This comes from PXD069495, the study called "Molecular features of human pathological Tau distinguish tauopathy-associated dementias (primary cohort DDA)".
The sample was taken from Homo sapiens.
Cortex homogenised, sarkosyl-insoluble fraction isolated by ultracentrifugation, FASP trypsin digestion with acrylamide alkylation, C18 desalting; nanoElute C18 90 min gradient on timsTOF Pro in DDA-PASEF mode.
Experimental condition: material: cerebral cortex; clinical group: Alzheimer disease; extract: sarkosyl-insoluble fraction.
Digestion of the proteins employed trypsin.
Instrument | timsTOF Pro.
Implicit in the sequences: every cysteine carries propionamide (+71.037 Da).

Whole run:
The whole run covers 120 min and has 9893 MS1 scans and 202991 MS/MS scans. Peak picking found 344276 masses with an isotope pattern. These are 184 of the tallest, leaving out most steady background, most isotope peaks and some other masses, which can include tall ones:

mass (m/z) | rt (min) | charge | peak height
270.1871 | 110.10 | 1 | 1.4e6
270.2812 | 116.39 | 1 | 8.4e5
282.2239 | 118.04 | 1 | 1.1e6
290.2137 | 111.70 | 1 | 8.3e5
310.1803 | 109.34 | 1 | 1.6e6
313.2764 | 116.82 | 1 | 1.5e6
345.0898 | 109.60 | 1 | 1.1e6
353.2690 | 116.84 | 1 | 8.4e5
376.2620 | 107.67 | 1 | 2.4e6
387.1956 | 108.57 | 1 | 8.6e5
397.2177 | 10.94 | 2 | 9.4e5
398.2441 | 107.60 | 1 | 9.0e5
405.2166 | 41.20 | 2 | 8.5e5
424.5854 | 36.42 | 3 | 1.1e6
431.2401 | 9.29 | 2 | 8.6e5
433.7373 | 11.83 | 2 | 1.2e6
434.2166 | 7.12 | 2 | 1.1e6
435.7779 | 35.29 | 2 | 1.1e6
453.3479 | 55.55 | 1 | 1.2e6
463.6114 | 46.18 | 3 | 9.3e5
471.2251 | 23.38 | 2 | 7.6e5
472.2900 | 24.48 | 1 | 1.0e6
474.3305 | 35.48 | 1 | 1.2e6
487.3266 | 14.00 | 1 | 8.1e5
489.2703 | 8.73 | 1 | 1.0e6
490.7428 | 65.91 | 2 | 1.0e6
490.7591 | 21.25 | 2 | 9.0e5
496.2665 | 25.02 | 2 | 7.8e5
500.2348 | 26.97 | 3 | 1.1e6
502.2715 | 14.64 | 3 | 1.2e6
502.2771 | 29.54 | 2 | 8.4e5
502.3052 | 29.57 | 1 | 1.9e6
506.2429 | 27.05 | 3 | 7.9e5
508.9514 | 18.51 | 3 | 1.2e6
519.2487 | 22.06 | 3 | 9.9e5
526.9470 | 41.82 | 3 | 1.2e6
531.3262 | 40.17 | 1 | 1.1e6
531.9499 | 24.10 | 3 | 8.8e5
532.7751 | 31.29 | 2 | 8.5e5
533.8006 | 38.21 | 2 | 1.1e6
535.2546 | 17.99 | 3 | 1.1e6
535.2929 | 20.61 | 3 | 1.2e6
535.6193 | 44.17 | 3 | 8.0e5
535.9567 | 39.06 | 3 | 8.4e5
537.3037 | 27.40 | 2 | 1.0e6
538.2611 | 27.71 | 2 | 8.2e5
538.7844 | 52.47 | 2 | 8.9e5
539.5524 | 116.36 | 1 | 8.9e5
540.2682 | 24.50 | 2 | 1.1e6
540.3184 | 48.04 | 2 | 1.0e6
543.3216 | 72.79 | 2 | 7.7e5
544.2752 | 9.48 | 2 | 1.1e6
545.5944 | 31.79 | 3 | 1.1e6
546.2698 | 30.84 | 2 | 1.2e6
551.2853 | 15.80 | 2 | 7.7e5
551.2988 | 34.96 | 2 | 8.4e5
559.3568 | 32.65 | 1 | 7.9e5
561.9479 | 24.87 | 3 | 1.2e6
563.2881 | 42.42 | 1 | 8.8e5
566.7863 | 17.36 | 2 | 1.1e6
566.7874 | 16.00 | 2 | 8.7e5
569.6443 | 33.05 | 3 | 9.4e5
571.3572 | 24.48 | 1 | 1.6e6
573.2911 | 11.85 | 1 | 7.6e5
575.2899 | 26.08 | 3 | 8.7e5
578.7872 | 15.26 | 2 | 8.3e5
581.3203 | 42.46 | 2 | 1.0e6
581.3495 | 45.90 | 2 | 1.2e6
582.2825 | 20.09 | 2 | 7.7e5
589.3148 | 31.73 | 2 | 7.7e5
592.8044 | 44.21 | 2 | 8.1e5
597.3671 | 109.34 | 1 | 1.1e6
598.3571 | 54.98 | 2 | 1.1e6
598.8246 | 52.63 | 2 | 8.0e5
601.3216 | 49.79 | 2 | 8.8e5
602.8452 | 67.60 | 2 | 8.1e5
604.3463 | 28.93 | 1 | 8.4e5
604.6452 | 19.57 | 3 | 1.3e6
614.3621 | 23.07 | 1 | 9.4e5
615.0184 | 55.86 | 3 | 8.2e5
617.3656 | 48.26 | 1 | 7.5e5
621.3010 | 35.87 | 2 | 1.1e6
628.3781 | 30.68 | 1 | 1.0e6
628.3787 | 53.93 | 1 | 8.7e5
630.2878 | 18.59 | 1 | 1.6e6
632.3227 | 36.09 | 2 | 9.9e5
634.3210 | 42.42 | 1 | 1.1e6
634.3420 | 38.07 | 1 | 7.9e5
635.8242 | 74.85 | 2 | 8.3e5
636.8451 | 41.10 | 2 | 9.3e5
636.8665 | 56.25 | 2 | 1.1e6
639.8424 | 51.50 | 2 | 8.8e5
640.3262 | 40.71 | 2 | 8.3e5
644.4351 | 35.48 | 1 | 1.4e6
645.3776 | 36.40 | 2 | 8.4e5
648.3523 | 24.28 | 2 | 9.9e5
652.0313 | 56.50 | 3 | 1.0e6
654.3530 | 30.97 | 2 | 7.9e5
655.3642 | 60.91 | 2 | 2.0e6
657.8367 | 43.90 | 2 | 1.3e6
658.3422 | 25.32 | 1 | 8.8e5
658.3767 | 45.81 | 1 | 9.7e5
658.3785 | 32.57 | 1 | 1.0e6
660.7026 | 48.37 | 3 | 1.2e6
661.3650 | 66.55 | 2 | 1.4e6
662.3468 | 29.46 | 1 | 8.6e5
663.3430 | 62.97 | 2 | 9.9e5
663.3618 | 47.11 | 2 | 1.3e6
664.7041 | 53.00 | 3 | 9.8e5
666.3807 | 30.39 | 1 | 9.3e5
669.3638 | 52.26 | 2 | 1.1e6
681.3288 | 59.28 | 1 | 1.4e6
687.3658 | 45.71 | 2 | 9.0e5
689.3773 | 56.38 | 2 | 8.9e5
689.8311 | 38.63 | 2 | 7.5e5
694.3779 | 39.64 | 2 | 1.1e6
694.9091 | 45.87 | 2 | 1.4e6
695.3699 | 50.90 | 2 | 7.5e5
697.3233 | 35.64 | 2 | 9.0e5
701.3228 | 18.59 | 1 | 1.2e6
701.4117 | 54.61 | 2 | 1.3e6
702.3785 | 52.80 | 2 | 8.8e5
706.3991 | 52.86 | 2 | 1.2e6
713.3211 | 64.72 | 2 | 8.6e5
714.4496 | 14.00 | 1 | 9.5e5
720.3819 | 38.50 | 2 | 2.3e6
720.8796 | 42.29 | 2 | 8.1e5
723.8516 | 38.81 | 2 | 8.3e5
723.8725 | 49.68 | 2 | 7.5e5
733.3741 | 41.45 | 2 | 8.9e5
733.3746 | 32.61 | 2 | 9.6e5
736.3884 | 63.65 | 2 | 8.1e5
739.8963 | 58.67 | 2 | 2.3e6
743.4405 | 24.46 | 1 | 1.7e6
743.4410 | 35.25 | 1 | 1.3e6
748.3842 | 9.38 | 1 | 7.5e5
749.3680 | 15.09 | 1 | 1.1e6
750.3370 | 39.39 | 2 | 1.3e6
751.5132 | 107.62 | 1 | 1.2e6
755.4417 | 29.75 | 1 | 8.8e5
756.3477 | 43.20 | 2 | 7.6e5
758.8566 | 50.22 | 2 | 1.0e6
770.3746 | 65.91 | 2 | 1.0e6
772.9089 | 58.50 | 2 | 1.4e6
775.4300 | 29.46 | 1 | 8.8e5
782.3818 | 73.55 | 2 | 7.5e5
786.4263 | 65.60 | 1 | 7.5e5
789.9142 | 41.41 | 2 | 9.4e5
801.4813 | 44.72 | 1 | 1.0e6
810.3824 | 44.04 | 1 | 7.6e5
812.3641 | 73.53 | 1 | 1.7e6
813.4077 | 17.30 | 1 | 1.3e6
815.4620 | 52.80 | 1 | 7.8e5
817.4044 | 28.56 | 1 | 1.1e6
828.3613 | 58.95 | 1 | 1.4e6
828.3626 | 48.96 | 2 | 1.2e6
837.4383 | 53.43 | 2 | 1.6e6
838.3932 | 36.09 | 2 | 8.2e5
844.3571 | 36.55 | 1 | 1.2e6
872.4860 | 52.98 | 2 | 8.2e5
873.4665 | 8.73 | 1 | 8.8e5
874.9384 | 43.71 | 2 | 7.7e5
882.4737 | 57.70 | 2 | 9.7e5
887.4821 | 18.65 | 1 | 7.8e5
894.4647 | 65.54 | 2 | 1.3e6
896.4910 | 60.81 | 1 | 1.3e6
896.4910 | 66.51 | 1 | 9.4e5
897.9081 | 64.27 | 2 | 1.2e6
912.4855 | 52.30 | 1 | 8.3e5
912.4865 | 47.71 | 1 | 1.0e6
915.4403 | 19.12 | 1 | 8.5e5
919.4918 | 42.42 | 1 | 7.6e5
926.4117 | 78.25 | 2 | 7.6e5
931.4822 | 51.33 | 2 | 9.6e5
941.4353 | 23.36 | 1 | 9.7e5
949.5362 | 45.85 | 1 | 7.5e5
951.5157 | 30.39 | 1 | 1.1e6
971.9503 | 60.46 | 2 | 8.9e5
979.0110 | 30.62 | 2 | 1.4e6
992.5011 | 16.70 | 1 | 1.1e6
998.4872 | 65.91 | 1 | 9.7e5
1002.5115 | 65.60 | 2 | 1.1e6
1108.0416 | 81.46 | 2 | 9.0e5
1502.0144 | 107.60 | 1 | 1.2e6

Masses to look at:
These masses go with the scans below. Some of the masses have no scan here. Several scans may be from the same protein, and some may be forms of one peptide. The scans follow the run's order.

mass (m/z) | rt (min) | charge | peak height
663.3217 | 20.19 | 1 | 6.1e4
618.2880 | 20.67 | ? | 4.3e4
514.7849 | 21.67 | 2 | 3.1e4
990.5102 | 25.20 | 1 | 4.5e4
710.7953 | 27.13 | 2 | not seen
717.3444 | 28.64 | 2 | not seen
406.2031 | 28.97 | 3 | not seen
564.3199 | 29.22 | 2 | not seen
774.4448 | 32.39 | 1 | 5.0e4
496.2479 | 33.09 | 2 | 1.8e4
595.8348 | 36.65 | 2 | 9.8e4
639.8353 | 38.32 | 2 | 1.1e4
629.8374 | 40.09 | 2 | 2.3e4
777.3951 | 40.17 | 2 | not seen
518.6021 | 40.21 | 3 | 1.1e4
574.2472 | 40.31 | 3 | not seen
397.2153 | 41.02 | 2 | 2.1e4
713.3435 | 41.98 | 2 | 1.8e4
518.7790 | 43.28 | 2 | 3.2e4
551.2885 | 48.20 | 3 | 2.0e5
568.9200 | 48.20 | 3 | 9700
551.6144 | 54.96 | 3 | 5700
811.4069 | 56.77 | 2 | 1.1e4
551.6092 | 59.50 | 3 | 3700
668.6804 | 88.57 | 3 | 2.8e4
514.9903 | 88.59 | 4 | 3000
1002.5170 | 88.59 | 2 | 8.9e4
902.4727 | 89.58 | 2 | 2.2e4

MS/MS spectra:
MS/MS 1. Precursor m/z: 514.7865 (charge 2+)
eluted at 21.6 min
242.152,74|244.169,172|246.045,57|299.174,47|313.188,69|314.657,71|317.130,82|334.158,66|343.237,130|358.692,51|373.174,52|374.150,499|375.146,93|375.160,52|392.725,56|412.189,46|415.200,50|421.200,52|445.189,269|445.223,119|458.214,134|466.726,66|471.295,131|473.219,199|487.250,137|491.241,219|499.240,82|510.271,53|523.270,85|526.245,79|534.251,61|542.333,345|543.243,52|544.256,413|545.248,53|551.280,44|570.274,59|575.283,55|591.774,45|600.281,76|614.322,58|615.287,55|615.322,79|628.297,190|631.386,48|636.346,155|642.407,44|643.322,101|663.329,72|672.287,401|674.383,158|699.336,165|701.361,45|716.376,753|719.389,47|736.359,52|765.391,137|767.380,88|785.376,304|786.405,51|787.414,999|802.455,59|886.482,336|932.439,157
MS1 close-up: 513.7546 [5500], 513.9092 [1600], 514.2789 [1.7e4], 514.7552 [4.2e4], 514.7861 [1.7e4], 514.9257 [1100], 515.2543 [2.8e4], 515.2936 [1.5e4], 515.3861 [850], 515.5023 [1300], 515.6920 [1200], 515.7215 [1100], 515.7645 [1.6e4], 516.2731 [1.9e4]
Matched peaks: 244.169 -> y2 +PK, 343.237 -> y3 +V, 471.295 -> y4 +Q, 542.333 -> y5 +A, 716.376 -> y6 +C, 358.692 -> y6++, 787.414 -> y7 +A, 886.482 -> y8 +V, 242.152 -> b3 +AAV, 313.188 -> b4 +A, 699.336 -> y6-NH3, 767.380 -> b8-H2O, 299.174 -> internal-AQV, 317.130 -> internal-ACA, 374.150 -> internal-CAQ, 445.189 -> internal-ACAQ, 473.219 -> internal-CAQV
Rank 1: AAVACAQVPK [near certain]
Source protein: Methylcrotonoyl-CoA carboxylase beta chain, mitochondrial (MCCC2, Q9HCC0)

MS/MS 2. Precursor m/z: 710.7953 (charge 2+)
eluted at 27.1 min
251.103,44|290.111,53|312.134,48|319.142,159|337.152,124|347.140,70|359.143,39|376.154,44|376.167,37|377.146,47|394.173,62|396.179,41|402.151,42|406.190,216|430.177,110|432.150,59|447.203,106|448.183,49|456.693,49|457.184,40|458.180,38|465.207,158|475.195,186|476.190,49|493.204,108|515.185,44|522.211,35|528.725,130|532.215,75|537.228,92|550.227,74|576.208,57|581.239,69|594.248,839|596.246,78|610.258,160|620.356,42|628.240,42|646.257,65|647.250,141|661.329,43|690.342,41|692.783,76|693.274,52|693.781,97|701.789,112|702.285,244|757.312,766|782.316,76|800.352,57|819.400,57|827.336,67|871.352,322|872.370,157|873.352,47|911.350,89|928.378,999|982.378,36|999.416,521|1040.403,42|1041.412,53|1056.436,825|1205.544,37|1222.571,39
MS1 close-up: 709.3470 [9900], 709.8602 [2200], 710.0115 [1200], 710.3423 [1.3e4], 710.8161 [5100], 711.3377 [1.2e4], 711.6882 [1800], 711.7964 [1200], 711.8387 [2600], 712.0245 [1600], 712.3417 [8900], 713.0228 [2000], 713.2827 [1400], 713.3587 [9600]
Matched peaks: 406.190 -> y3 +CGR, 537.228 -> y4 +M, 594.248 -> y5 +G, 757.312 -> y6 +Y, 871.352 -> y7 +N, 928.378 -> y8 +G, 999.416 -> y9 +A, 1056.436 -> y10 +G, 528.725 -> y10++, 610.258 -> y11++ +Y, 493.204 -> b6, 550.227 -> b7 +G, 827.336 -> b9 +NY, 911.350 -> y8-NH3, 347.140 -> b4-H2O, 475.195 -> b6-H2O, 532.215 -> b7-H2O, 646.257 -> b8-H2O, 647.250 -> b8-NH3, 465.207 -> a6, 701.789 -> precursor-H2O++, 702.285 -> precursor-NH3++, 251.103 -> internal-SY
Rank 1: GGSYGAGNYGMCGR [near certain]
Source protein: Methylcrotonoyl-CoA carboxylase beta chain, mitochondrial (MCCC2, Q9HCC0)

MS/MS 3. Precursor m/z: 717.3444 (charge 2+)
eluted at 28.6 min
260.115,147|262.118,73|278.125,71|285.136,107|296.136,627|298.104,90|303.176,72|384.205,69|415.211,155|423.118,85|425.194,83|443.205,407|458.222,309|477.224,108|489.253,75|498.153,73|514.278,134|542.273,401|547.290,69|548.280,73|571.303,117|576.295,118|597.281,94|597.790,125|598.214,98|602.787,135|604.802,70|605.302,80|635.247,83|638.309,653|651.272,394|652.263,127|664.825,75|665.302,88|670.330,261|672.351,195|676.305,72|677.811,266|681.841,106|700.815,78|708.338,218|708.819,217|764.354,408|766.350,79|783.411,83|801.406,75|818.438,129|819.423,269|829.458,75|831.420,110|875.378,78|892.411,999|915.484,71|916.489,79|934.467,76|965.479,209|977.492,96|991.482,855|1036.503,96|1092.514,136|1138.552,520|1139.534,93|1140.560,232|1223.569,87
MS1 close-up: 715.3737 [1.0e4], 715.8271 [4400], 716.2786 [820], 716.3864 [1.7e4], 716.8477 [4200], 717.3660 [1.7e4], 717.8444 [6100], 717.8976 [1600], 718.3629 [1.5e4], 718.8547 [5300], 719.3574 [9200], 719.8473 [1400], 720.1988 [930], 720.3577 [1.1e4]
Matched peaks: 303.176 -> y2 +QR, 477.224 -> y3 +C, 651.272 -> y4 +C, 764.354 -> y5 +L, 892.411 -> y6 +Q, 991.482 -> y7 +V, 1138.552 -> y8 +F, 638.309 -> y9++ +H, 296.136 -> b3 +GTH, 443.205 -> b4 +F, 542.273 -> b5 +V, 670.330 -> b6 +Q, 783.411 -> b7 +L, 875.378 -> y6-NH3, 278.125 -> b3-H2O, 425.194 -> b4-H2O, 415.211 -> a4, 514.278 -> a5, 708.338 -> precursor-H2O++, 285.136 -> internal-HF, 384.205 -> internal-HFV
Rank 1: GTHFVQLCCQR [near certain]
Source protein: Methylcrotonoyl-CoA carboxylase beta chain, mitochondrial (MCCC2, Q9HCC0)

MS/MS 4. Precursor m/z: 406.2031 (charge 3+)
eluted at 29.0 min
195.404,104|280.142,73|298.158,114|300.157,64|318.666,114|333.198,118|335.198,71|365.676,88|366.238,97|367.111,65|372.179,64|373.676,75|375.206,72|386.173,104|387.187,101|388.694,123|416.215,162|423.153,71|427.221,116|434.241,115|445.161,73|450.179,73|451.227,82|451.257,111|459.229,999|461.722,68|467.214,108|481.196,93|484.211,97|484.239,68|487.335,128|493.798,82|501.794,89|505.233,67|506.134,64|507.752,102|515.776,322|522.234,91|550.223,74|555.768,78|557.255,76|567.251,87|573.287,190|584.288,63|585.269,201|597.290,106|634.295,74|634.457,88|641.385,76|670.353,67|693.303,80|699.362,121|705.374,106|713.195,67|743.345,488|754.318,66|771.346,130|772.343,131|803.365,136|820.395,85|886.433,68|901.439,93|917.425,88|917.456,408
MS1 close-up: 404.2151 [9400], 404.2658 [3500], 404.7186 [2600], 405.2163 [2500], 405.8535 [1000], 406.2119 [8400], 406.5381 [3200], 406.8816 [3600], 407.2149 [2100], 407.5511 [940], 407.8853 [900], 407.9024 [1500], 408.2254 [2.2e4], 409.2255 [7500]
Matched peaks: 333.198 -> y2 +WK, 434.241 -> y3 +T, 705.374 -> y5 +RD, 820.395 -> y6 +D, 917.456 -> y7 +P, 459.229 -> y7++, 515.776 -> y8++ +L, 573.287 -> y9++ +D, 300.157 -> b3 +ADL, 803.365 -> y6-NH3, 585.269 -> internal-PDRDT, 771.346 -> internal-PDRDTW, 772.343 -> internal-PDRDTW 13C
Rank 1: ADLPDRDTWK [near certain]
Source protein: Sodium- and chloride-dependent GABA transporter 1 (SLC6A1, P30531)

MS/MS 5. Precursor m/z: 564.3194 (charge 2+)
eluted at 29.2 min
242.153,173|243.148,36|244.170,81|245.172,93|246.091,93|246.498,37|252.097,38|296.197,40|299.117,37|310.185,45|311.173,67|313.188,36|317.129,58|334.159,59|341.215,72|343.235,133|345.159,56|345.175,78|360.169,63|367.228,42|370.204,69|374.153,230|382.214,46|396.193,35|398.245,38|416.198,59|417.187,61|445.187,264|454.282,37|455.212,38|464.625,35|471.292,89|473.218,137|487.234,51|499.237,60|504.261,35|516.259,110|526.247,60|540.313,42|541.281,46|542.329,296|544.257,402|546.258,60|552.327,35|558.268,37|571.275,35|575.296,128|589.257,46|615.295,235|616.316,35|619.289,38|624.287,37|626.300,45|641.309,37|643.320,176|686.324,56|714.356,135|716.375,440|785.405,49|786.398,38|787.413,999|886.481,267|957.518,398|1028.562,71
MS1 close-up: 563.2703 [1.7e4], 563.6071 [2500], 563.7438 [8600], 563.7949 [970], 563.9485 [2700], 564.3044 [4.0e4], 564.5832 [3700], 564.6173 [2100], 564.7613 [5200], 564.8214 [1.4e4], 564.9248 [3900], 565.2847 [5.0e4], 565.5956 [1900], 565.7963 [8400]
Relative to scan 1, the neutral mass is about 99.07 Da heavier. Shared peaks include scan 1's y2, y3, y4, y5, y6, y7 and y8. Moved by the same mass: that scan's b3 to 341.215 (b4 here).
Matched peaks: 244.170 -> y2 +PK, 343.235 -> y3 +V, 471.292 -> y4 +Q, 542.329 -> y5 +A, 716.375 -> y6 +C, 787.413 -> y7 +A, 886.481 -> y8 +V, 957.518 -> y9 +A, 1028.562 -> y10 +A, 242.153 -> b3 +VAA, 341.215 -> b4 +V, 785.405 -> b8, 246.091 -> internal-AC, 313.188 -> internal-AAVA, 317.129 -> internal-ACA, 345.159 -> internal-VAC, 416.198 -> internal-AVAC, 445.187 -> internal-ACAQ, 473.218 -> internal-CAQV
Rank 1: VAAVACAQVPK [near certain]
Source protein: Methylcrotonoyl-CoA carboxylase beta chain, mitochondrial (MCCC2, Q9HCC0)

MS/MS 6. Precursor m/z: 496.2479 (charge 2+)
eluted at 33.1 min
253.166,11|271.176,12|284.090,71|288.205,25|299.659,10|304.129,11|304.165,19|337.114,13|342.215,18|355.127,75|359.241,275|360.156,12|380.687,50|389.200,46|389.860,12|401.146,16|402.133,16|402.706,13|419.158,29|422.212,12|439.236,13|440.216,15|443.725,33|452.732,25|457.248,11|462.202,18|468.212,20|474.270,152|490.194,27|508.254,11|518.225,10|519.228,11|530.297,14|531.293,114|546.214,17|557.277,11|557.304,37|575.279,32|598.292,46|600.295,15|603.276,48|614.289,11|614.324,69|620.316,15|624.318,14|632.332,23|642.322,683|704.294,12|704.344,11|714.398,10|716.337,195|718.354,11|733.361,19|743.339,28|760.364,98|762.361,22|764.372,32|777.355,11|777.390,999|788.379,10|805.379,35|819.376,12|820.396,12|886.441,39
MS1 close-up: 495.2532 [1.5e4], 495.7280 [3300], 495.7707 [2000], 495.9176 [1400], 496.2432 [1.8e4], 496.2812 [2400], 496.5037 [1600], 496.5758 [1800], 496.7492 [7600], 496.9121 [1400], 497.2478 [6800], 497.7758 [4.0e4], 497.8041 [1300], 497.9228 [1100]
Matched peaks: 288.205 -> y2 +LR, 359.241 -> y3 +A, 474.270 -> y4 +D, 531.293 -> y5 +G, 614.324 -> y6 +T(-h2o), 777.390 -> y7 +Y, 389.200 -> y7++, 518.225 -> b5, 704.294 -> b7 +DA, 271.176 -> y2-NH3, 342.215 -> y3-NH3, 457.248 -> y4-NH3, 760.364 -> y7-NH3, 380.687 -> y7-NH3++, 360.156 -> b3-H2O, 304.129 -> internal-YT(-h2o)G, 419.158 -> internal-YT(-h2o)GD
Rank 1: DVYT(-h2o)GDALR [very likely]
Source protein: Proteasome subunit beta type-1 (PSMB1, P20618)

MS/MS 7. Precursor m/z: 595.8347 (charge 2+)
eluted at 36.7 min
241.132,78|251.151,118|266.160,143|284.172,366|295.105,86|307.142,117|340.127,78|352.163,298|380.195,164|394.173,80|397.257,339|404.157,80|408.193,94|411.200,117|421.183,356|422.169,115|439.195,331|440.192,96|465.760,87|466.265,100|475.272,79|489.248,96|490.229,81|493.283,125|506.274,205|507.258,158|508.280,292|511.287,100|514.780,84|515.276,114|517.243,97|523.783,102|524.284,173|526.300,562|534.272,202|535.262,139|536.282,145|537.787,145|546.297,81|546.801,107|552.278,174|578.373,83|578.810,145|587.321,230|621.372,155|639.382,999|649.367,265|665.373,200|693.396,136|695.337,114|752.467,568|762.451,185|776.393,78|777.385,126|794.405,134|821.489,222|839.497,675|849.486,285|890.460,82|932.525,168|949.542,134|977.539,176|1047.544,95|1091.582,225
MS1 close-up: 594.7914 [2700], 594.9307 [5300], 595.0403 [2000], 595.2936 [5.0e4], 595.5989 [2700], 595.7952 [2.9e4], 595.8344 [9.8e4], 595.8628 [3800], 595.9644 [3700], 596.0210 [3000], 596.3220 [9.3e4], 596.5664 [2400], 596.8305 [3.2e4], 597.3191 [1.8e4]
Matched peaks: 352.163 -> y2 +FW, 439.195 -> y3 +S, 552.278 -> y4 +L, 977.539 -> y9, 639.382 -> b8, 752.467 -> b9 +L, 839.497 -> b10 +S, 421.183 -> y3-H2O, 534.272 -> y4-H2O, 621.372 -> b8-H2O, 821.489 -> b10-H2O, 587.321 -> precursor-NH3++
Rank 1: GVGLAAAVLSFW [likely]
Source protein: Sodium- and chloride-dependent GABA transporter 1 (SLC6A1, P30531), if the peptide is right

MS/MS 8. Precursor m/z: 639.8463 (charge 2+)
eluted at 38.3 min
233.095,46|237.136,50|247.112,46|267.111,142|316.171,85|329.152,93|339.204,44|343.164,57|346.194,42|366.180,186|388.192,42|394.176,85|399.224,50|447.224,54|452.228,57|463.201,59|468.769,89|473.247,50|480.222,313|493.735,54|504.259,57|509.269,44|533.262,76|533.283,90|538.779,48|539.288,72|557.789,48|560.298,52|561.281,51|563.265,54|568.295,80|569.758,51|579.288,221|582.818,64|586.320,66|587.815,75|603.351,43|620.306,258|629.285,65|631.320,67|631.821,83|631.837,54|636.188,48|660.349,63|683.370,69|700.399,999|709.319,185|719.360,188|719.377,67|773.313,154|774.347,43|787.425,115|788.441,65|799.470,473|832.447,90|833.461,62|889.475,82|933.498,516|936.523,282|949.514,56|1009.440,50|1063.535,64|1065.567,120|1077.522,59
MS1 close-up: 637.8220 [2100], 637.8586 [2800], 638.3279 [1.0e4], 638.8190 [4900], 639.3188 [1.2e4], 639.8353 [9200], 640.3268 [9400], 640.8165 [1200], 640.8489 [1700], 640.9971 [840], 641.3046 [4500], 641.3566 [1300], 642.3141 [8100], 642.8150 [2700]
Matched peaks: 603.351 -> y5, 700.399 -> y6 +P, 799.470 -> y7 +V, 936.523 -> y8 +H, 468.769 -> y8++, 1065.567 -> y9 +E, 533.283 -> y9++, 582.818 -> y10++ +V, 343.164 -> b3 +NVE, 480.222 -> b4 +H, 579.288 -> b5 +V, 586.320 -> y5-NH3, 683.370 -> y6-NH3, 463.201 -> b4-NH3, 561.281 -> b5-H2O, 452.228 -> a4, 631.320 -> precursor-NH3++, 237.136 -> internal-HV, 267.111 -> internal-EH, 631.821 -> precursor-NH3++ 13C
Rank 1: NVEHVPLSLDR [near certain]
Source protein: Proteasome subunit beta type-1 (PSMB1, P20618)

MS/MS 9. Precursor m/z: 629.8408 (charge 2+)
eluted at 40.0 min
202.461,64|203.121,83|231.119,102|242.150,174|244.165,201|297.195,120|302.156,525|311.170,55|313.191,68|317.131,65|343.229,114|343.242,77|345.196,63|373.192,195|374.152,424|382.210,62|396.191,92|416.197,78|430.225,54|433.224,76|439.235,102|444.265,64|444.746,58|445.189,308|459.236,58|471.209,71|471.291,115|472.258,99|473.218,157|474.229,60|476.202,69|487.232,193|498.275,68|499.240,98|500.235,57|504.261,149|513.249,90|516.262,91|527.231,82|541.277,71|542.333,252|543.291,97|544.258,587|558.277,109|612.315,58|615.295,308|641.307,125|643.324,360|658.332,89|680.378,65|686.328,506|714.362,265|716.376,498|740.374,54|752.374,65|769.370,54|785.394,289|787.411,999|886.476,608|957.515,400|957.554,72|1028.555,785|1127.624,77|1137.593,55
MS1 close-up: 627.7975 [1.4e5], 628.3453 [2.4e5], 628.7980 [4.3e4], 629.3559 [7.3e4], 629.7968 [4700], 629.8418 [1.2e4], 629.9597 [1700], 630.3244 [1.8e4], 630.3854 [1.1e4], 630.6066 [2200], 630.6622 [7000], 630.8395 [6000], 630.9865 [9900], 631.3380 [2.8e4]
Against scan 5, this peptide measures about 131.04 Da heavier. The peaks in common include that scan's y3, y4, y5, y6, y7, y8, y9 and y10. Moved by the same mass: that scan's b3 to 373.192 (b4 here), b4 to 472.258 (b5 here).
Matched peaks: 244.165 -> y2 +PK, 343.229 -> y3 +V, 471.291 -> y4 +Q, 542.333 -> y5 +A, 716.376 -> y6 +C, 787.411 -> y7 +A, 886.476 -> y8 +V, 957.515 -> y9 +A, 1028.555 -> y10 +A, 1127.624 -> y11 +V, 231.119 -> b2 +MV, 302.156 -> b3 +A, 373.192 -> b4 +A, 472.258 -> b5 +V, 543.291 -> b6 +A, 203.121 -> a2, 345.196 -> a4, 444.265 -> a5, 242.150 -> internal-VAA, 416.197 -> internal-AVAC, 445.189 -> internal-ACAQ, 473.218 -> internal-CAQV
Rank 1: MVAAVACAQVPK [near certain]
Source protein: Methylcrotonoyl-CoA carboxylase beta chain, mitochondrial (MCCC2, Q9HCC0)

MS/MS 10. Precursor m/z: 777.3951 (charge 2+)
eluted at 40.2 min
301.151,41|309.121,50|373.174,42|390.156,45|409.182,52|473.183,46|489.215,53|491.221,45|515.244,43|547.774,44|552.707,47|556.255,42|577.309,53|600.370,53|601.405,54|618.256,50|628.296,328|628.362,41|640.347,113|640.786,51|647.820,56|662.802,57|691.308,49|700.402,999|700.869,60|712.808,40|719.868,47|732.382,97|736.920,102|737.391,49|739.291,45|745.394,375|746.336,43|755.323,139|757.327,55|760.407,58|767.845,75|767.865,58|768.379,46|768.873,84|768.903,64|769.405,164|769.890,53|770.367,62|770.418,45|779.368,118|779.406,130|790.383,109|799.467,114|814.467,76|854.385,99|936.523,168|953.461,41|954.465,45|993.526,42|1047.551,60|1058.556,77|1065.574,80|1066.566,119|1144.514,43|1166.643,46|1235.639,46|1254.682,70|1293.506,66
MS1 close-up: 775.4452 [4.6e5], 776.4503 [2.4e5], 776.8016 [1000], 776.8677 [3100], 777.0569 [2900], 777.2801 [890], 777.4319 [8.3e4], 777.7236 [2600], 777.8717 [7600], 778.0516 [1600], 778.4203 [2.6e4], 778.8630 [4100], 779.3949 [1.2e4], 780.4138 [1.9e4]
Relative to scan 8, the neutral mass is about 275.10 Da heavier. Recurring here: that scan's y6, y7, y8 and y9. Moved by the same mass: scan 8's b3 to 618.256 (b5 here), b4 to 755.323 (b6 here), b5 to 854.385 (b7 here).
Matched peaks: 700.402 -> y6, 799.467 -> y7 +V, 936.523 -> y8 +H, 1065.574 -> y9 +E, 489.215 -> b4, 618.256 -> b5 +E, 755.323 -> b6 +H, 854.385 -> b7 +V, 1047.551 -> y9-H2O, 790.383 -> b7-CH4SO, 745.394 -> precursor-CH4SO++, 768.379 -> precursor-H2O++, 768.873 -> precursor-NH3++
Rank 1: M(ox)QNVEHVPLSLDR [likely]
Source protein: Proteasome subunit beta type-1 (PSMB1, P20618), if the peptide is right

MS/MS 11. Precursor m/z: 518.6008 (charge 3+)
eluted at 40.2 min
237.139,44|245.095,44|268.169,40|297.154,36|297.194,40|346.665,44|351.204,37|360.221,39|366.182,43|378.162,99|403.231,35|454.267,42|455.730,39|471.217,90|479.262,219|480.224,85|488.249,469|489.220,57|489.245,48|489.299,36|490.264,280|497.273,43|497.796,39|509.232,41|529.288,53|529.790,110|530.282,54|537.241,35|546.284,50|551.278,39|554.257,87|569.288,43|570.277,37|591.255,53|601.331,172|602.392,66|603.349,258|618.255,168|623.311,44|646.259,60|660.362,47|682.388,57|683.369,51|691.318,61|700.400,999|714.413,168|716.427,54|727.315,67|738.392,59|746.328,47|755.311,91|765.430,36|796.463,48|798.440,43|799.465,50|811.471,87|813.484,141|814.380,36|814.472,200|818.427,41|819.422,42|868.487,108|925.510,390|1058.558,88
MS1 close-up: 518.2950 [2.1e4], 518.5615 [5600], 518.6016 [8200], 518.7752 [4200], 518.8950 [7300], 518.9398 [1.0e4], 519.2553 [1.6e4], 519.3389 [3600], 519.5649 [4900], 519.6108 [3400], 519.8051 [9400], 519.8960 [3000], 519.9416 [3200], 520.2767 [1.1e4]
Relative to scan 8, this peptide measures about 275.10 Da heavier. Shared peaks include that scan's y5, y6 and y7. Moved by the same mass: scan 8's b3 to 618.255 (b5 here), b4 to 755.311 (b6 here).
Matched peaks: 403.231 -> y3 +LDR, 490.264 -> y4 +S, 603.349 -> y5 +L, 700.400 -> y6 +P, 799.465 -> y7 +V, 489.220 -> b4, 618.255 -> b5 +E, 755.311 -> b6 +H, 378.162 -> b6++, 682.388 -> y6-H2O, 683.369 -> y6-NH3, 554.257 -> b5-CH4SO, 691.318 -> b6-CH4SO, 480.224 -> internal-NVEH
Rank 1: M(ox)QNVEHVPLSLDR [near certain]
Source protein: Proteasome subunit beta type-1 (PSMB1, P20618)

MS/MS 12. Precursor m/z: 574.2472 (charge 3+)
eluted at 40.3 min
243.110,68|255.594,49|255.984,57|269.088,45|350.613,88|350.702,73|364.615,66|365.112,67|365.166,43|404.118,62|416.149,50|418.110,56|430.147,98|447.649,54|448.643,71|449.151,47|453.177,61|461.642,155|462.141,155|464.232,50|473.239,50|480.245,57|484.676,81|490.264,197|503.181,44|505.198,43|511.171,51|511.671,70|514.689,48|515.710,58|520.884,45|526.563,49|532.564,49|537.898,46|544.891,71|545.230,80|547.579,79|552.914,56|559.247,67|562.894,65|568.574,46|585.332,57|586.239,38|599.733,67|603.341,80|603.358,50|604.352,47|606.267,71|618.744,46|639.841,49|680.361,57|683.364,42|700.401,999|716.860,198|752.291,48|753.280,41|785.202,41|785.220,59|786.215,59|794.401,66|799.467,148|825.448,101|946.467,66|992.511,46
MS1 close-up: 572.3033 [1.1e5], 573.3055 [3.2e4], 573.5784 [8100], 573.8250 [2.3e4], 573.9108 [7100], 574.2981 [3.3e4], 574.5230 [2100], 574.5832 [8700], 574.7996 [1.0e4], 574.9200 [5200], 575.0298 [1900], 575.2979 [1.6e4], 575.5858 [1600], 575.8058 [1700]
Matched peaks: 490.264 -> y4, 603.341 -> y5 +L, 700.401 -> y6 +P, 350.702 -> y6++, 799.467 -> y7 +V, 785.202 -> b6, 461.642 -> b7++ +H, 511.171 -> b8++ +V, 473.239 -> y4-NH3, 585.332 -> y5-H2O, 683.364 -> y6-NH3, 586.239 -> b5-NH3, 552.914 -> precursor-CH4SO+++, 568.574 -> precursor-NH3+++, 462.141 -> b7++ 13C
Rank 1: NM(ox)QNVEHVPLSLDR and an iron(III) ion in place of three protons (+52.911 Da), position not fixed by the fragments [long shot]
Source protein: Proteasome subunit beta type-1 (PSMB1, P20618), if the peptide is right

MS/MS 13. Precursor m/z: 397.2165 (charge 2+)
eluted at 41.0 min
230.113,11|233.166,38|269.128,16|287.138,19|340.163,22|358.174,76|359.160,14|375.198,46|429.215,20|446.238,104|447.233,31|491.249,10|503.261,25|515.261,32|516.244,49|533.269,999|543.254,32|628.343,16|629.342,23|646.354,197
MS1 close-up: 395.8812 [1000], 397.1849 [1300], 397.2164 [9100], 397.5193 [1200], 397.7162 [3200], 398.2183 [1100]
Matched peaks: 375.198 -> y3 +AER, 446.238 -> y4 +A, 533.269 -> y5 +S, 646.354 -> y6 +I, 287.138 -> y2-NH3, 358.174 -> y3-NH3, 429.215 -> y4-NH3, 515.261 -> y5-H2O, 516.244 -> y5-NH3, 628.343 -> y6-H2O, 233.166 -> a2, 230.113 -> internal-SAA
Rank 1: FISAAER [near certain]
Source protein: Proteasome subunit beta type-1 (PSMB1, P20618)

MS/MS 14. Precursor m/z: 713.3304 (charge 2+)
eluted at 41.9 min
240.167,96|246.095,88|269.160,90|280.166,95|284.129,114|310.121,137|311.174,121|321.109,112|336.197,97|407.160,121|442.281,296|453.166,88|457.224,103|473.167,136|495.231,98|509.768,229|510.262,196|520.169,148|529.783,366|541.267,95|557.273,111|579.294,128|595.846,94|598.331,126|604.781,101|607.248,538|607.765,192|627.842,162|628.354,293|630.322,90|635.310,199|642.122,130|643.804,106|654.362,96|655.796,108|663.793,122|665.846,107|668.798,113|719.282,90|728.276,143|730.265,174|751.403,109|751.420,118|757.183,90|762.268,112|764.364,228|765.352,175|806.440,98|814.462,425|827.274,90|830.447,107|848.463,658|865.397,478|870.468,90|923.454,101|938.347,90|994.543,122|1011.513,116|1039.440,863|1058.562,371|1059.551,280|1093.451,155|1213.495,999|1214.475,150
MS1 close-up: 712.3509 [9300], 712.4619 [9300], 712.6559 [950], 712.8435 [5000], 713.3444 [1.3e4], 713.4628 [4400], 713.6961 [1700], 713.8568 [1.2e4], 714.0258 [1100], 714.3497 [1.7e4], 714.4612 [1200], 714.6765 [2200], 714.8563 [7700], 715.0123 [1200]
Matched peaks: 635.310 -> y5, 764.364 -> y6 +E, 865.397 -> y7 +T, 1039.440 -> y8 +C, 1213.495 -> y9 +C, 607.248 -> y9++, 663.793 -> y10++ +I, 520.169 -> internal-CTED
Rank 1: VICCTEDMLEK [near certain]
Source protein: Methylthioribose-1-phosphate isomerase (MRI1, Q9BV20)

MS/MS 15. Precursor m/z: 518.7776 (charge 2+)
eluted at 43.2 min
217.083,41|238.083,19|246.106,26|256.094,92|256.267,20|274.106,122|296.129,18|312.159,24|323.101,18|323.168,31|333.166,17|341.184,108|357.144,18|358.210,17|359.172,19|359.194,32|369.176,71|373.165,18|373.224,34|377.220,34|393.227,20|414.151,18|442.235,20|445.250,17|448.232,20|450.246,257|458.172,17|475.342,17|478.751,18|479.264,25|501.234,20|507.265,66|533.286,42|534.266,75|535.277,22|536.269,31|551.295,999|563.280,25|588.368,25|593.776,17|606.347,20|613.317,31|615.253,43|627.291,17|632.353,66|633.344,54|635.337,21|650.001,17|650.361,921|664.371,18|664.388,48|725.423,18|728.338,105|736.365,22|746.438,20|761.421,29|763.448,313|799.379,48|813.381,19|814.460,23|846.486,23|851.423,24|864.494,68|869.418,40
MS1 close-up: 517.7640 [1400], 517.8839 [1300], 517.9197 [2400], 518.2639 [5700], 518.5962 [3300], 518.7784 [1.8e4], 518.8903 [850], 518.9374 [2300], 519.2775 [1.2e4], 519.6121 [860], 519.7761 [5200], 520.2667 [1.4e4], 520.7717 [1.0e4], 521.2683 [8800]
Matched peaks: 393.227 -> y3 +FAR, 450.246 -> y4 +G, 551.295 -> y5 +T, 650.361 -> y6 +V, 763.448 -> y7 +L, 864.494 -> y8 +T, 274.106 -> b3 +GDT, 533.286 -> y5-H2O, 534.266 -> y5-NH3, 632.353 -> y6-H2O, 633.344 -> y6-NH3, 373.224 -> y7-H2O++, 846.486 -> y8-H2O, 256.094 -> b3-H2O, 369.176 -> b4-H2O, 246.106 -> a3, 217.083 -> internal-DT
Rank 1: GDTLVTGFAR [near certain]
Source protein: Methylcrotonoyl-CoA carboxylase beta chain, mitochondrial (MCCC2, Q9HCC0)

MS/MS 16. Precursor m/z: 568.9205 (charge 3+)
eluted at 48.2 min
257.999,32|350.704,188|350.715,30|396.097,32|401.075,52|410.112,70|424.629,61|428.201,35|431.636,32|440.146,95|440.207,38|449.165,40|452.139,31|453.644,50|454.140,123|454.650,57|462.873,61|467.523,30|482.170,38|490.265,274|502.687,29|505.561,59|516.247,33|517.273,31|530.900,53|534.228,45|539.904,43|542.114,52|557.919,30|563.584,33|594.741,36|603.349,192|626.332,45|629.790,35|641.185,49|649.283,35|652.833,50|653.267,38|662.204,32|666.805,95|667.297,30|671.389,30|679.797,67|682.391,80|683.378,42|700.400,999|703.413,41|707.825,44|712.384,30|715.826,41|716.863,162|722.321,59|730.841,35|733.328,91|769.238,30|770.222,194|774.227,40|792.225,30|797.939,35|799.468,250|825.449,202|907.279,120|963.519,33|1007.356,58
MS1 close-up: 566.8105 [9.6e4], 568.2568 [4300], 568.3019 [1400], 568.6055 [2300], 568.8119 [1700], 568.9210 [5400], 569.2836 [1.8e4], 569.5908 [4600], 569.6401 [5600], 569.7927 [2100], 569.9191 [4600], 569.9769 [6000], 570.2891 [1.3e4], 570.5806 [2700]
Matched peaks: 490.265 -> y4, 603.349 -> y5 +L, 700.400 -> y6 +P, 350.704 -> y6++, 799.468 -> y7 +V, 530.900 -> y13+++, 453.644 -> b7++, 682.391 -> y6-H2O, 683.378 -> y6-NH3
Rank 1: NMQNVEHVPLSLDR with an iron(III) ion in place of three protons (+52.911 Da) (unlocalised) [toss-up]
Source protein: Proteasome subunit beta type-1 (PSMB1, P20618), if the peptide is right

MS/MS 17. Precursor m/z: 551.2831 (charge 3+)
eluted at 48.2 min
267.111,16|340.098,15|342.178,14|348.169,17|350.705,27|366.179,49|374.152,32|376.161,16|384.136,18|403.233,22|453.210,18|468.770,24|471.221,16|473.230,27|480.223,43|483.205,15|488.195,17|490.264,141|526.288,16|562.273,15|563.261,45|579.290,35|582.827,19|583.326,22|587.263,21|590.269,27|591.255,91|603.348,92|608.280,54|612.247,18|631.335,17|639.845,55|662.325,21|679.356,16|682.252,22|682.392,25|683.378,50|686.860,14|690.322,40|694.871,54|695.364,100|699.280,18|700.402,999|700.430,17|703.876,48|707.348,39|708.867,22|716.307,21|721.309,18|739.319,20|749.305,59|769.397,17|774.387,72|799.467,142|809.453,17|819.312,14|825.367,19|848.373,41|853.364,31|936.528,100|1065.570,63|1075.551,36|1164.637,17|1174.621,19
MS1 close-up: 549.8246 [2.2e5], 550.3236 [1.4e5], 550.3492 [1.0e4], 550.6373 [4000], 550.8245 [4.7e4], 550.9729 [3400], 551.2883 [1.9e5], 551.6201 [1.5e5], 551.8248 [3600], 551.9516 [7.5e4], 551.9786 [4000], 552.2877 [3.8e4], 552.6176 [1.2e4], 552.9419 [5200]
Compared with scan 8, the neutral mass is about 373.15 Da heavier. The peaks in common include scan 8's y5, y6, y7, y8, y8++, y9 and y10++. Shifted by that mass: scan 8's b3 to 716.307 (b6 here), b4 to 853.364 (b7 here).
Matched peaks: 403.233 -> y3 +LDR, 490.264 -> y4 +S, 603.348 -> y5 +L, 700.402 -> y6 +P, 350.705 -> y6++, 799.467 -> y7 +V, 936.528 -> y8 +H, 468.770 -> y8++, 1065.570 -> y9 +E, 1164.637 -> y10 +V, 582.827 -> y10++, 639.845 -> y11++ +N, 703.876 -> y12++ +Q, 769.397 -> y13++ +M, 374.152 -> b3 +NMQ, 488.195 -> b4 +N, 587.263 -> b5 +V, 716.307 -> b6 +E, 853.364 -> b7 +H, 682.392 -> y6-H2O, 683.378 -> y6-NH3, 631.335 -> y11-NH3++, 694.871 -> y12-H2O++, 695.364 -> y12-NH3++, 699.280 -> b6-NH3, 825.367 -> a7, 267.111 -> internal-EH, 342.178 -> internal-QNV, 348.169 -> internal-VEH-H2O, 366.179 -> internal-VEH, 471.221 -> internal-QNVE, 480.223 -> internal-NVEH, 526.288 -> internal-PLSLD, 583.326 -> y10++ 13C
Rank 1: NMQNVEHVPLSLDR [near certain]
Source protein: Proteasome subunit beta type-1 (PSMB1, P20618)

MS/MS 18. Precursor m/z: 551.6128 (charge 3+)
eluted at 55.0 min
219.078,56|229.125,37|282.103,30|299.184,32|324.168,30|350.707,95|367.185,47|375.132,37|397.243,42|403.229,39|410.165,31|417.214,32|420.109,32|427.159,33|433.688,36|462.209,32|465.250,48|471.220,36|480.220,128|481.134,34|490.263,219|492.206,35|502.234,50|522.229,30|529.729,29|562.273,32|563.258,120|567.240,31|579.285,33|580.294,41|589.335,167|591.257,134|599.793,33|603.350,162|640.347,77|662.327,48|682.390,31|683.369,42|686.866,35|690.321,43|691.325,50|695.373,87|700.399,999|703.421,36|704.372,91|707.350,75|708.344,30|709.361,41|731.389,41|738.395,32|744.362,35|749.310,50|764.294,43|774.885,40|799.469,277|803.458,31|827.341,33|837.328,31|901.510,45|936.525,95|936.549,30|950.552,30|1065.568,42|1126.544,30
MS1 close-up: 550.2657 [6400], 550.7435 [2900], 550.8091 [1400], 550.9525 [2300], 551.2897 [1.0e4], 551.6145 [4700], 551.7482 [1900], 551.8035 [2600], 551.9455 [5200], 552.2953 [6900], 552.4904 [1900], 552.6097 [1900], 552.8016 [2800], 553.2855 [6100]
Against scan 17, this peptide measures about 0.99 Da heavier. The peaks in common include that scan's y3, y4, y5, y6, y6++, y7, y8 and y9. Shifted by that mass, divided by the ion's charge: that scan's y11++ to 640.347, y12++ to 704.372.
Matched peaks: 403.229 -> y3 +LDR, 490.263 -> y4 +S, 603.350 -> y5 +L, 700.399 -> y6 +P, 350.707 -> y6++, 799.469 -> y7 +V, 936.525 -> y8 +H, 1065.568 -> y9 +E, 640.347 -> y11++ +N(deam)V, 704.372 -> y12++ +Q, 682.390 -> y6-H2O, 683.369 -> y6-NH3, 695.373 -> y12-H2O++, 837.328 -> b7-NH3, 375.132 -> internal-MQN(deam), 397.243 -> internal-VPLS, 465.250 -> internal-VEHV
Rank 1: NMQN(deam)VEHVPLSLDR [toss-up]; else NMQ(deam)NVEHVPLSLDR [long shot]; else N(deam)MQNVEHVPLSLDR [long shot]
Source protein: Proteasome subunit beta type-1 (PSMB1, P20618)

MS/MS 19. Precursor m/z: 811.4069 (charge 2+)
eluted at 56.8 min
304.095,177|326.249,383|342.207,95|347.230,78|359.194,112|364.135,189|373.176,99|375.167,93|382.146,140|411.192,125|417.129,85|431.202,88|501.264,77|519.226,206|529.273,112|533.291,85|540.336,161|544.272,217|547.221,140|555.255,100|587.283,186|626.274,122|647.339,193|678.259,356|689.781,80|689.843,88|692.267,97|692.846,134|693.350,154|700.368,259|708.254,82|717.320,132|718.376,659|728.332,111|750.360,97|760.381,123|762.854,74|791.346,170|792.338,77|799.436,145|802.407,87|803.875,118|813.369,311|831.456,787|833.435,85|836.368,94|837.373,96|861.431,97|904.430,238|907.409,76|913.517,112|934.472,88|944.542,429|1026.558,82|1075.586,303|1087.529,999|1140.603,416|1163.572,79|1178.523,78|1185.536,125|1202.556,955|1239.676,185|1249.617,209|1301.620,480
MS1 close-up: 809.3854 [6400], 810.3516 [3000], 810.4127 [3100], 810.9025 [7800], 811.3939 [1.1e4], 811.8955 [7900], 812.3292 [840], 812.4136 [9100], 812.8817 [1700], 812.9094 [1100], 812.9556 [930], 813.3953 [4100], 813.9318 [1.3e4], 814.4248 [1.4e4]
Matched peaks: 347.230 -> y3 +TVK, 533.291 -> y5 +DA, 647.339 -> y6 +N, 718.376 -> y7 +A, 831.456 -> y8 +I, 944.542 -> y9 +I, 1075.586 -> y10 +M, 689.843 -> y12++ +EC, 373.176 -> b4, 547.221 -> b5 +C, 678.259 -> b6 +M, 791.346 -> b7 +I, 904.430 -> b8 +I, 700.368 -> y7-H2O, 519.226 -> a5
Rank 1: SGVECMIIANDATVK [near certain]
Source protein: Methylcrotonoyl-CoA carboxylase beta chain, mitochondrial (MCCC2, Q9HCC0)

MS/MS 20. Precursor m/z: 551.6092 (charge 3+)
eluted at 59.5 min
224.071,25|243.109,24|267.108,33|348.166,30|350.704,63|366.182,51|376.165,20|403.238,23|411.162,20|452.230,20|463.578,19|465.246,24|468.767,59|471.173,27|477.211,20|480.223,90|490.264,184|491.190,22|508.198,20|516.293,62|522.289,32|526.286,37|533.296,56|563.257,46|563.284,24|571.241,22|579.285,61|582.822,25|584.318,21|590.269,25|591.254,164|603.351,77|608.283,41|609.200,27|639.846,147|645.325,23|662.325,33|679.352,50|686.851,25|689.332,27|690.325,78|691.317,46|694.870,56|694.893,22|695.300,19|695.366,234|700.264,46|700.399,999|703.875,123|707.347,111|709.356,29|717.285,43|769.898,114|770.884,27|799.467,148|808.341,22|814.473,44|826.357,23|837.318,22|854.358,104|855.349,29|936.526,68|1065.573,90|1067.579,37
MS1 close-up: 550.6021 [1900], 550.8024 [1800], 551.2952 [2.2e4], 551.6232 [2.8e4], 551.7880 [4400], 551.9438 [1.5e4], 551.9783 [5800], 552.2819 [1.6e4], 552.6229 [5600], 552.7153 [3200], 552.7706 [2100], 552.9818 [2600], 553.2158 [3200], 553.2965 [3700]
Relative to scan 17, this peptide measures about 0.98 Da heavier. Recurring here: that scan's y6++, y7, y8, y8++, y9, y10++, y11++ and y12++. Moved by the same mass: that scan's b6 to 717.285, b7 to 854.358.
Matched peaks: 490.264 -> y4, 603.351 -> y5 +L, 700.399 -> y6 +P, 350.704 -> y6++, 799.467 -> y7 +V, 936.526 -> y8 +H, 468.767 -> y8++, 1065.573 -> y9 +E, 533.296 -> y9++, 582.822 -> y10++ +V, 639.846 -> y11++ +N, 703.875 -> y12++ +Q, 717.285 -> b6, 854.358 -> b7 +H, 477.211 -> b8++ +V, 694.870 -> y12-H2O++, 695.366 -> y12-NH3++, 471.173 -> b4-H2O, 700.264 -> b6-NH3, 837.318 -> b7-NH3, 826.357 -> a7, 243.109 -> internal-QN, 267.108 -> internal-EH, 465.246 -> internal-VEHV, 480.223 -> internal-NVEH, 526.286 -> internal-PLSLD
Rank 1: N(deam)MQNVEHVPLSLDR [very likely]
Source protein: Proteasome subunit beta type-1 (PSMB1, P20618)

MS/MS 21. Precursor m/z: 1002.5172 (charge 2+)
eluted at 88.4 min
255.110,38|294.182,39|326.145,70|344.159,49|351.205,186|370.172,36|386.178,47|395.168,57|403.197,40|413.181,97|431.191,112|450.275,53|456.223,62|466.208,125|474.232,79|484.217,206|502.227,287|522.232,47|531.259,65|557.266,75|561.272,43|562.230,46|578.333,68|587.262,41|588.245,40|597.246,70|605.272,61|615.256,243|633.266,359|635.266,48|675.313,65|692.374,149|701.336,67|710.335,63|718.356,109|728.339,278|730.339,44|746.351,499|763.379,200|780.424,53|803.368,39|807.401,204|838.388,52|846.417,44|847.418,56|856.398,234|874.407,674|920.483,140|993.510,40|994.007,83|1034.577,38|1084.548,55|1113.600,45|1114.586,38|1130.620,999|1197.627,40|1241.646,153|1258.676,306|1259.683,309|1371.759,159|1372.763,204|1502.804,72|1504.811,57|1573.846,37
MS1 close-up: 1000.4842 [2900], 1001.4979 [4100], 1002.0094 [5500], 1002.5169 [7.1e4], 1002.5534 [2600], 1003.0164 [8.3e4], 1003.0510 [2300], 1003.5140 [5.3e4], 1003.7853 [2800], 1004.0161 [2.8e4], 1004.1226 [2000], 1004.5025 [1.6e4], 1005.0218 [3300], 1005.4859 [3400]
Matched peaks: 294.182 -> y2 +FK, 351.205 -> y3 +G, 450.275 -> y4 +V, 578.333 -> y5 +Q, 692.374 -> y6 +N, 807.401 -> y7 +D, 920.483 -> y8 +L, 1130.620 -> y10 +PL, 1258.676 -> y11 +Q, 1371.759 -> y12 +L, 1502.804 -> y13 +M, 1573.846 -> y14 +A, 344.159 -> b5, 431.191 -> b6 +S, 502.227 -> b7 +A, 633.266 -> b8 +M, 746.351 -> b9 +L, 874.407 -> b10 +Q, 1084.548 -> b12 +PL, 1197.627 -> b13 +L, 1113.600 -> y10-NH3, 1241.646 -> y11-NH3, 255.110 -> b4-H2O, 326.145 -> b5-H2O, 413.181 -> b6-H2O, 484.217 -> b7-H2O, 615.256 -> b8-H2O, 728.339 -> b9-H2O, 856.398 -> b10-H2O, 403.197 -> a6, 474.232 -> a7, 605.272 -> a8, 718.356 -> a9, 846.417 -> a10, 993.510 -> precursor-H2O++, 994.007 -> precursor-NH3++, 1259.683 -> y11 13C, 1372.763 -> y12 13C
Rank 1: AGGSASAMLQPLLDNQVGFK [near certain]
Source protein: Proteasome subunit beta type-1 (PSMB1, P20618)

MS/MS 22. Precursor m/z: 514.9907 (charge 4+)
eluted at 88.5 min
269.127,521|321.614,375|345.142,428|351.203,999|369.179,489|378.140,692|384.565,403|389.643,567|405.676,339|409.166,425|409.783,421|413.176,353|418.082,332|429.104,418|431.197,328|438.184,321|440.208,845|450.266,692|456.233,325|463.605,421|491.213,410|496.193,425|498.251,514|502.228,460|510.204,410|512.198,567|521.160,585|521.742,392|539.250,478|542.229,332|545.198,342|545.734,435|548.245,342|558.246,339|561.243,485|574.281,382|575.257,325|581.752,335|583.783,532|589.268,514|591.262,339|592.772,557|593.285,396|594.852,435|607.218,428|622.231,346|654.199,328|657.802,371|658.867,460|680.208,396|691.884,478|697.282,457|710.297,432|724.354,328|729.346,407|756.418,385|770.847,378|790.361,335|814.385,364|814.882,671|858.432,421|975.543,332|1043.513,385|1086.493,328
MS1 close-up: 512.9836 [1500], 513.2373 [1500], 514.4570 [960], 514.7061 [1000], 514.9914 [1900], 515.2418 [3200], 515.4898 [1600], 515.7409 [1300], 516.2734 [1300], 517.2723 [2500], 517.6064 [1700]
Matched peaks: 351.203 -> y3 +GFK, 450.266 -> y4 +V, 1086.493 -> y9, 431.197 -> b6, 502.228 -> b7 +A, 413.176 -> b6-H2O
Rank 1: AGGSASAMLQPLLDNQVGFK plus an iron(III) ion in place of three protons (+52.911 Da), site not determined [toss-up]
Source protein: Proteasome subunit beta type-1 (PSMB1, P20618), if the peptide is right

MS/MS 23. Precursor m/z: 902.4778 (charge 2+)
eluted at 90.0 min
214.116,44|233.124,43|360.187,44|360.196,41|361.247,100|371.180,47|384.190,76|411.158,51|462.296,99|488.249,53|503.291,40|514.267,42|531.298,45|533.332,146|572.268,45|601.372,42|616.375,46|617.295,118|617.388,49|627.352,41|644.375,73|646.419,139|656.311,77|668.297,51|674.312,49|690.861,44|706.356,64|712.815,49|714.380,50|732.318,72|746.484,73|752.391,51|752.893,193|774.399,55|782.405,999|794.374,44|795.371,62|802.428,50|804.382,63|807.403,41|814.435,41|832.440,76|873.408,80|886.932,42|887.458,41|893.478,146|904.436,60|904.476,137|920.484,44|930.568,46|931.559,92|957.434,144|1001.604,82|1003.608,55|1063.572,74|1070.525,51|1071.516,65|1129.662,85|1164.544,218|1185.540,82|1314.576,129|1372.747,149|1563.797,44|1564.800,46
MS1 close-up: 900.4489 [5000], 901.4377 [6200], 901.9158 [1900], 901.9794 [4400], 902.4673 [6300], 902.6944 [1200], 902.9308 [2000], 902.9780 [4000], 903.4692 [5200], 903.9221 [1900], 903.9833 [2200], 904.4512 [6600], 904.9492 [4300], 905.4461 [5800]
Matched peaks: 361.247 -> y3 +ITK, 462.296 -> y4 +T, 533.332 -> y5 +A, 646.419 -> y6 +L, 930.568 -> y9 +ANV, 1001.604 -> y10 +A, 1129.662 -> y11 +Q, 1372.747 -> y14 +GGE, 752.391 -> y15++ +M, 488.249 -> b5, 674.312 -> b7 +GE, 873.408 -> b9 +QA, 656.311 -> b7-H2O, 893.478 -> precursor-NH3++, 752.893 -> y15++ 13C
Rank 1: ISVMGGEQAANVLATITK picked at isotope +1 [likely]
Source protein: Methylcrotonoyl-CoA carboxylase beta chain, mitochondrial (MCCC2, Q9HCC0), if the peptide is right

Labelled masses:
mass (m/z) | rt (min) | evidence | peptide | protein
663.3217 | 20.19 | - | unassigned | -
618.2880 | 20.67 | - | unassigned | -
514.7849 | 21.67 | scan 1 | AAVACAQVPK | MCCC2
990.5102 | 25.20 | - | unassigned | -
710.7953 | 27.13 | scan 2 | GGSYGAGNYGMCGR | MCCC2
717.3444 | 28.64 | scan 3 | GTHFVQLCCQR | MCCC2
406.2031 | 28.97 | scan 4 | ADLPDRDTWK | SLC6A1
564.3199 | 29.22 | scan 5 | VAAVACAQVPK | MCCC2
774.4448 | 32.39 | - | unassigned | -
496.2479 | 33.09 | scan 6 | DVYT(-h2o)GDALR | PSMB1
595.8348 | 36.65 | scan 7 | GVGLAAAVLSFW (uncertain) | SLC6A1, if the peptide is right
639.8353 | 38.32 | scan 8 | NVEHVPLSLDR | PSMB1
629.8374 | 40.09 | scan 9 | MVAAVACAQVPK | MCCC2
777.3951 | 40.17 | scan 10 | M(ox)QNVEHVPLSLDR (uncertain) | PSMB1, if the peptide is right
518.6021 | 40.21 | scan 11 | M(ox)QNVEHVPLSLDR | PSMB1
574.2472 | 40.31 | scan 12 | NM(ox)QNVEHVPLSLDR and an iron(III) ion in place of three protons (+52.911 Da), position not fixed by the fragments (only a guess) | PSMB1, if the peptide is right
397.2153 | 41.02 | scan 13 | FISAAER | PSMB1
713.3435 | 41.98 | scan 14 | VICCTEDMLEK | MRI1
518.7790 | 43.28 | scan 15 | GDTLVTGFAR | MCCC2
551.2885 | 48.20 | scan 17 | NMQNVEHVPLSLDR | PSMB1
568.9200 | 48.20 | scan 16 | NMQNVEHVPLSLDR with an iron(III) ion in place of three protons (+52.911 Da); the site is not settled (only a guess) | PSMB1, if the peptide is right
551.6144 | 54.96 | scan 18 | NMQN(deam)VEHVPLSLDR (site uncertain) | PSMB1
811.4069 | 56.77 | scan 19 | SGVECMIIANDATVK | MCCC2
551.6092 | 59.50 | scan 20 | N(deam)MQNVEHVPLSLDR | PSMB1
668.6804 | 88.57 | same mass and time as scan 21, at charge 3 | AGGSASAMLQPLLDNQVGFK | PSMB1
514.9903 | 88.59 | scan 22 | AGGSASAMLQPLLDNQVGFK, carrying an iron(III) ion in place of three protons (+52.911 Da) at an undetermined site (only a guess) | PSMB1, if the peptide is right
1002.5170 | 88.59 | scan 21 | AGGSASAMLQPLLDNQVGFK | PSMB1
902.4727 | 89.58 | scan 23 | ISVMGGEQAANVLATITK picked at isotope +1 (uncertain) | MCCC2, if the peptide is right

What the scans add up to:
- Scans 1, 2, 3, 5, 9, 15 and 19: 7 peptides of Methylcrotonoyl-CoA carboxylase beta chain, mitochondrial (MCCC2, Q9HCC0). These scans cover residues 127-141, 352-361, 384-394, 425-436 and 442-455 of its 563 residues. Scan 23 may belong here too.
- Scans 6, 8, 11, 13, 17, 18, 20 and 21: 6 peptides of Proteasome subunit beta type-1 (PSMB1, P20618). These scans cover residues 165-198 and 207-222 of its 241 residues. Scans 10, 12, 16 and 22 may belong here too.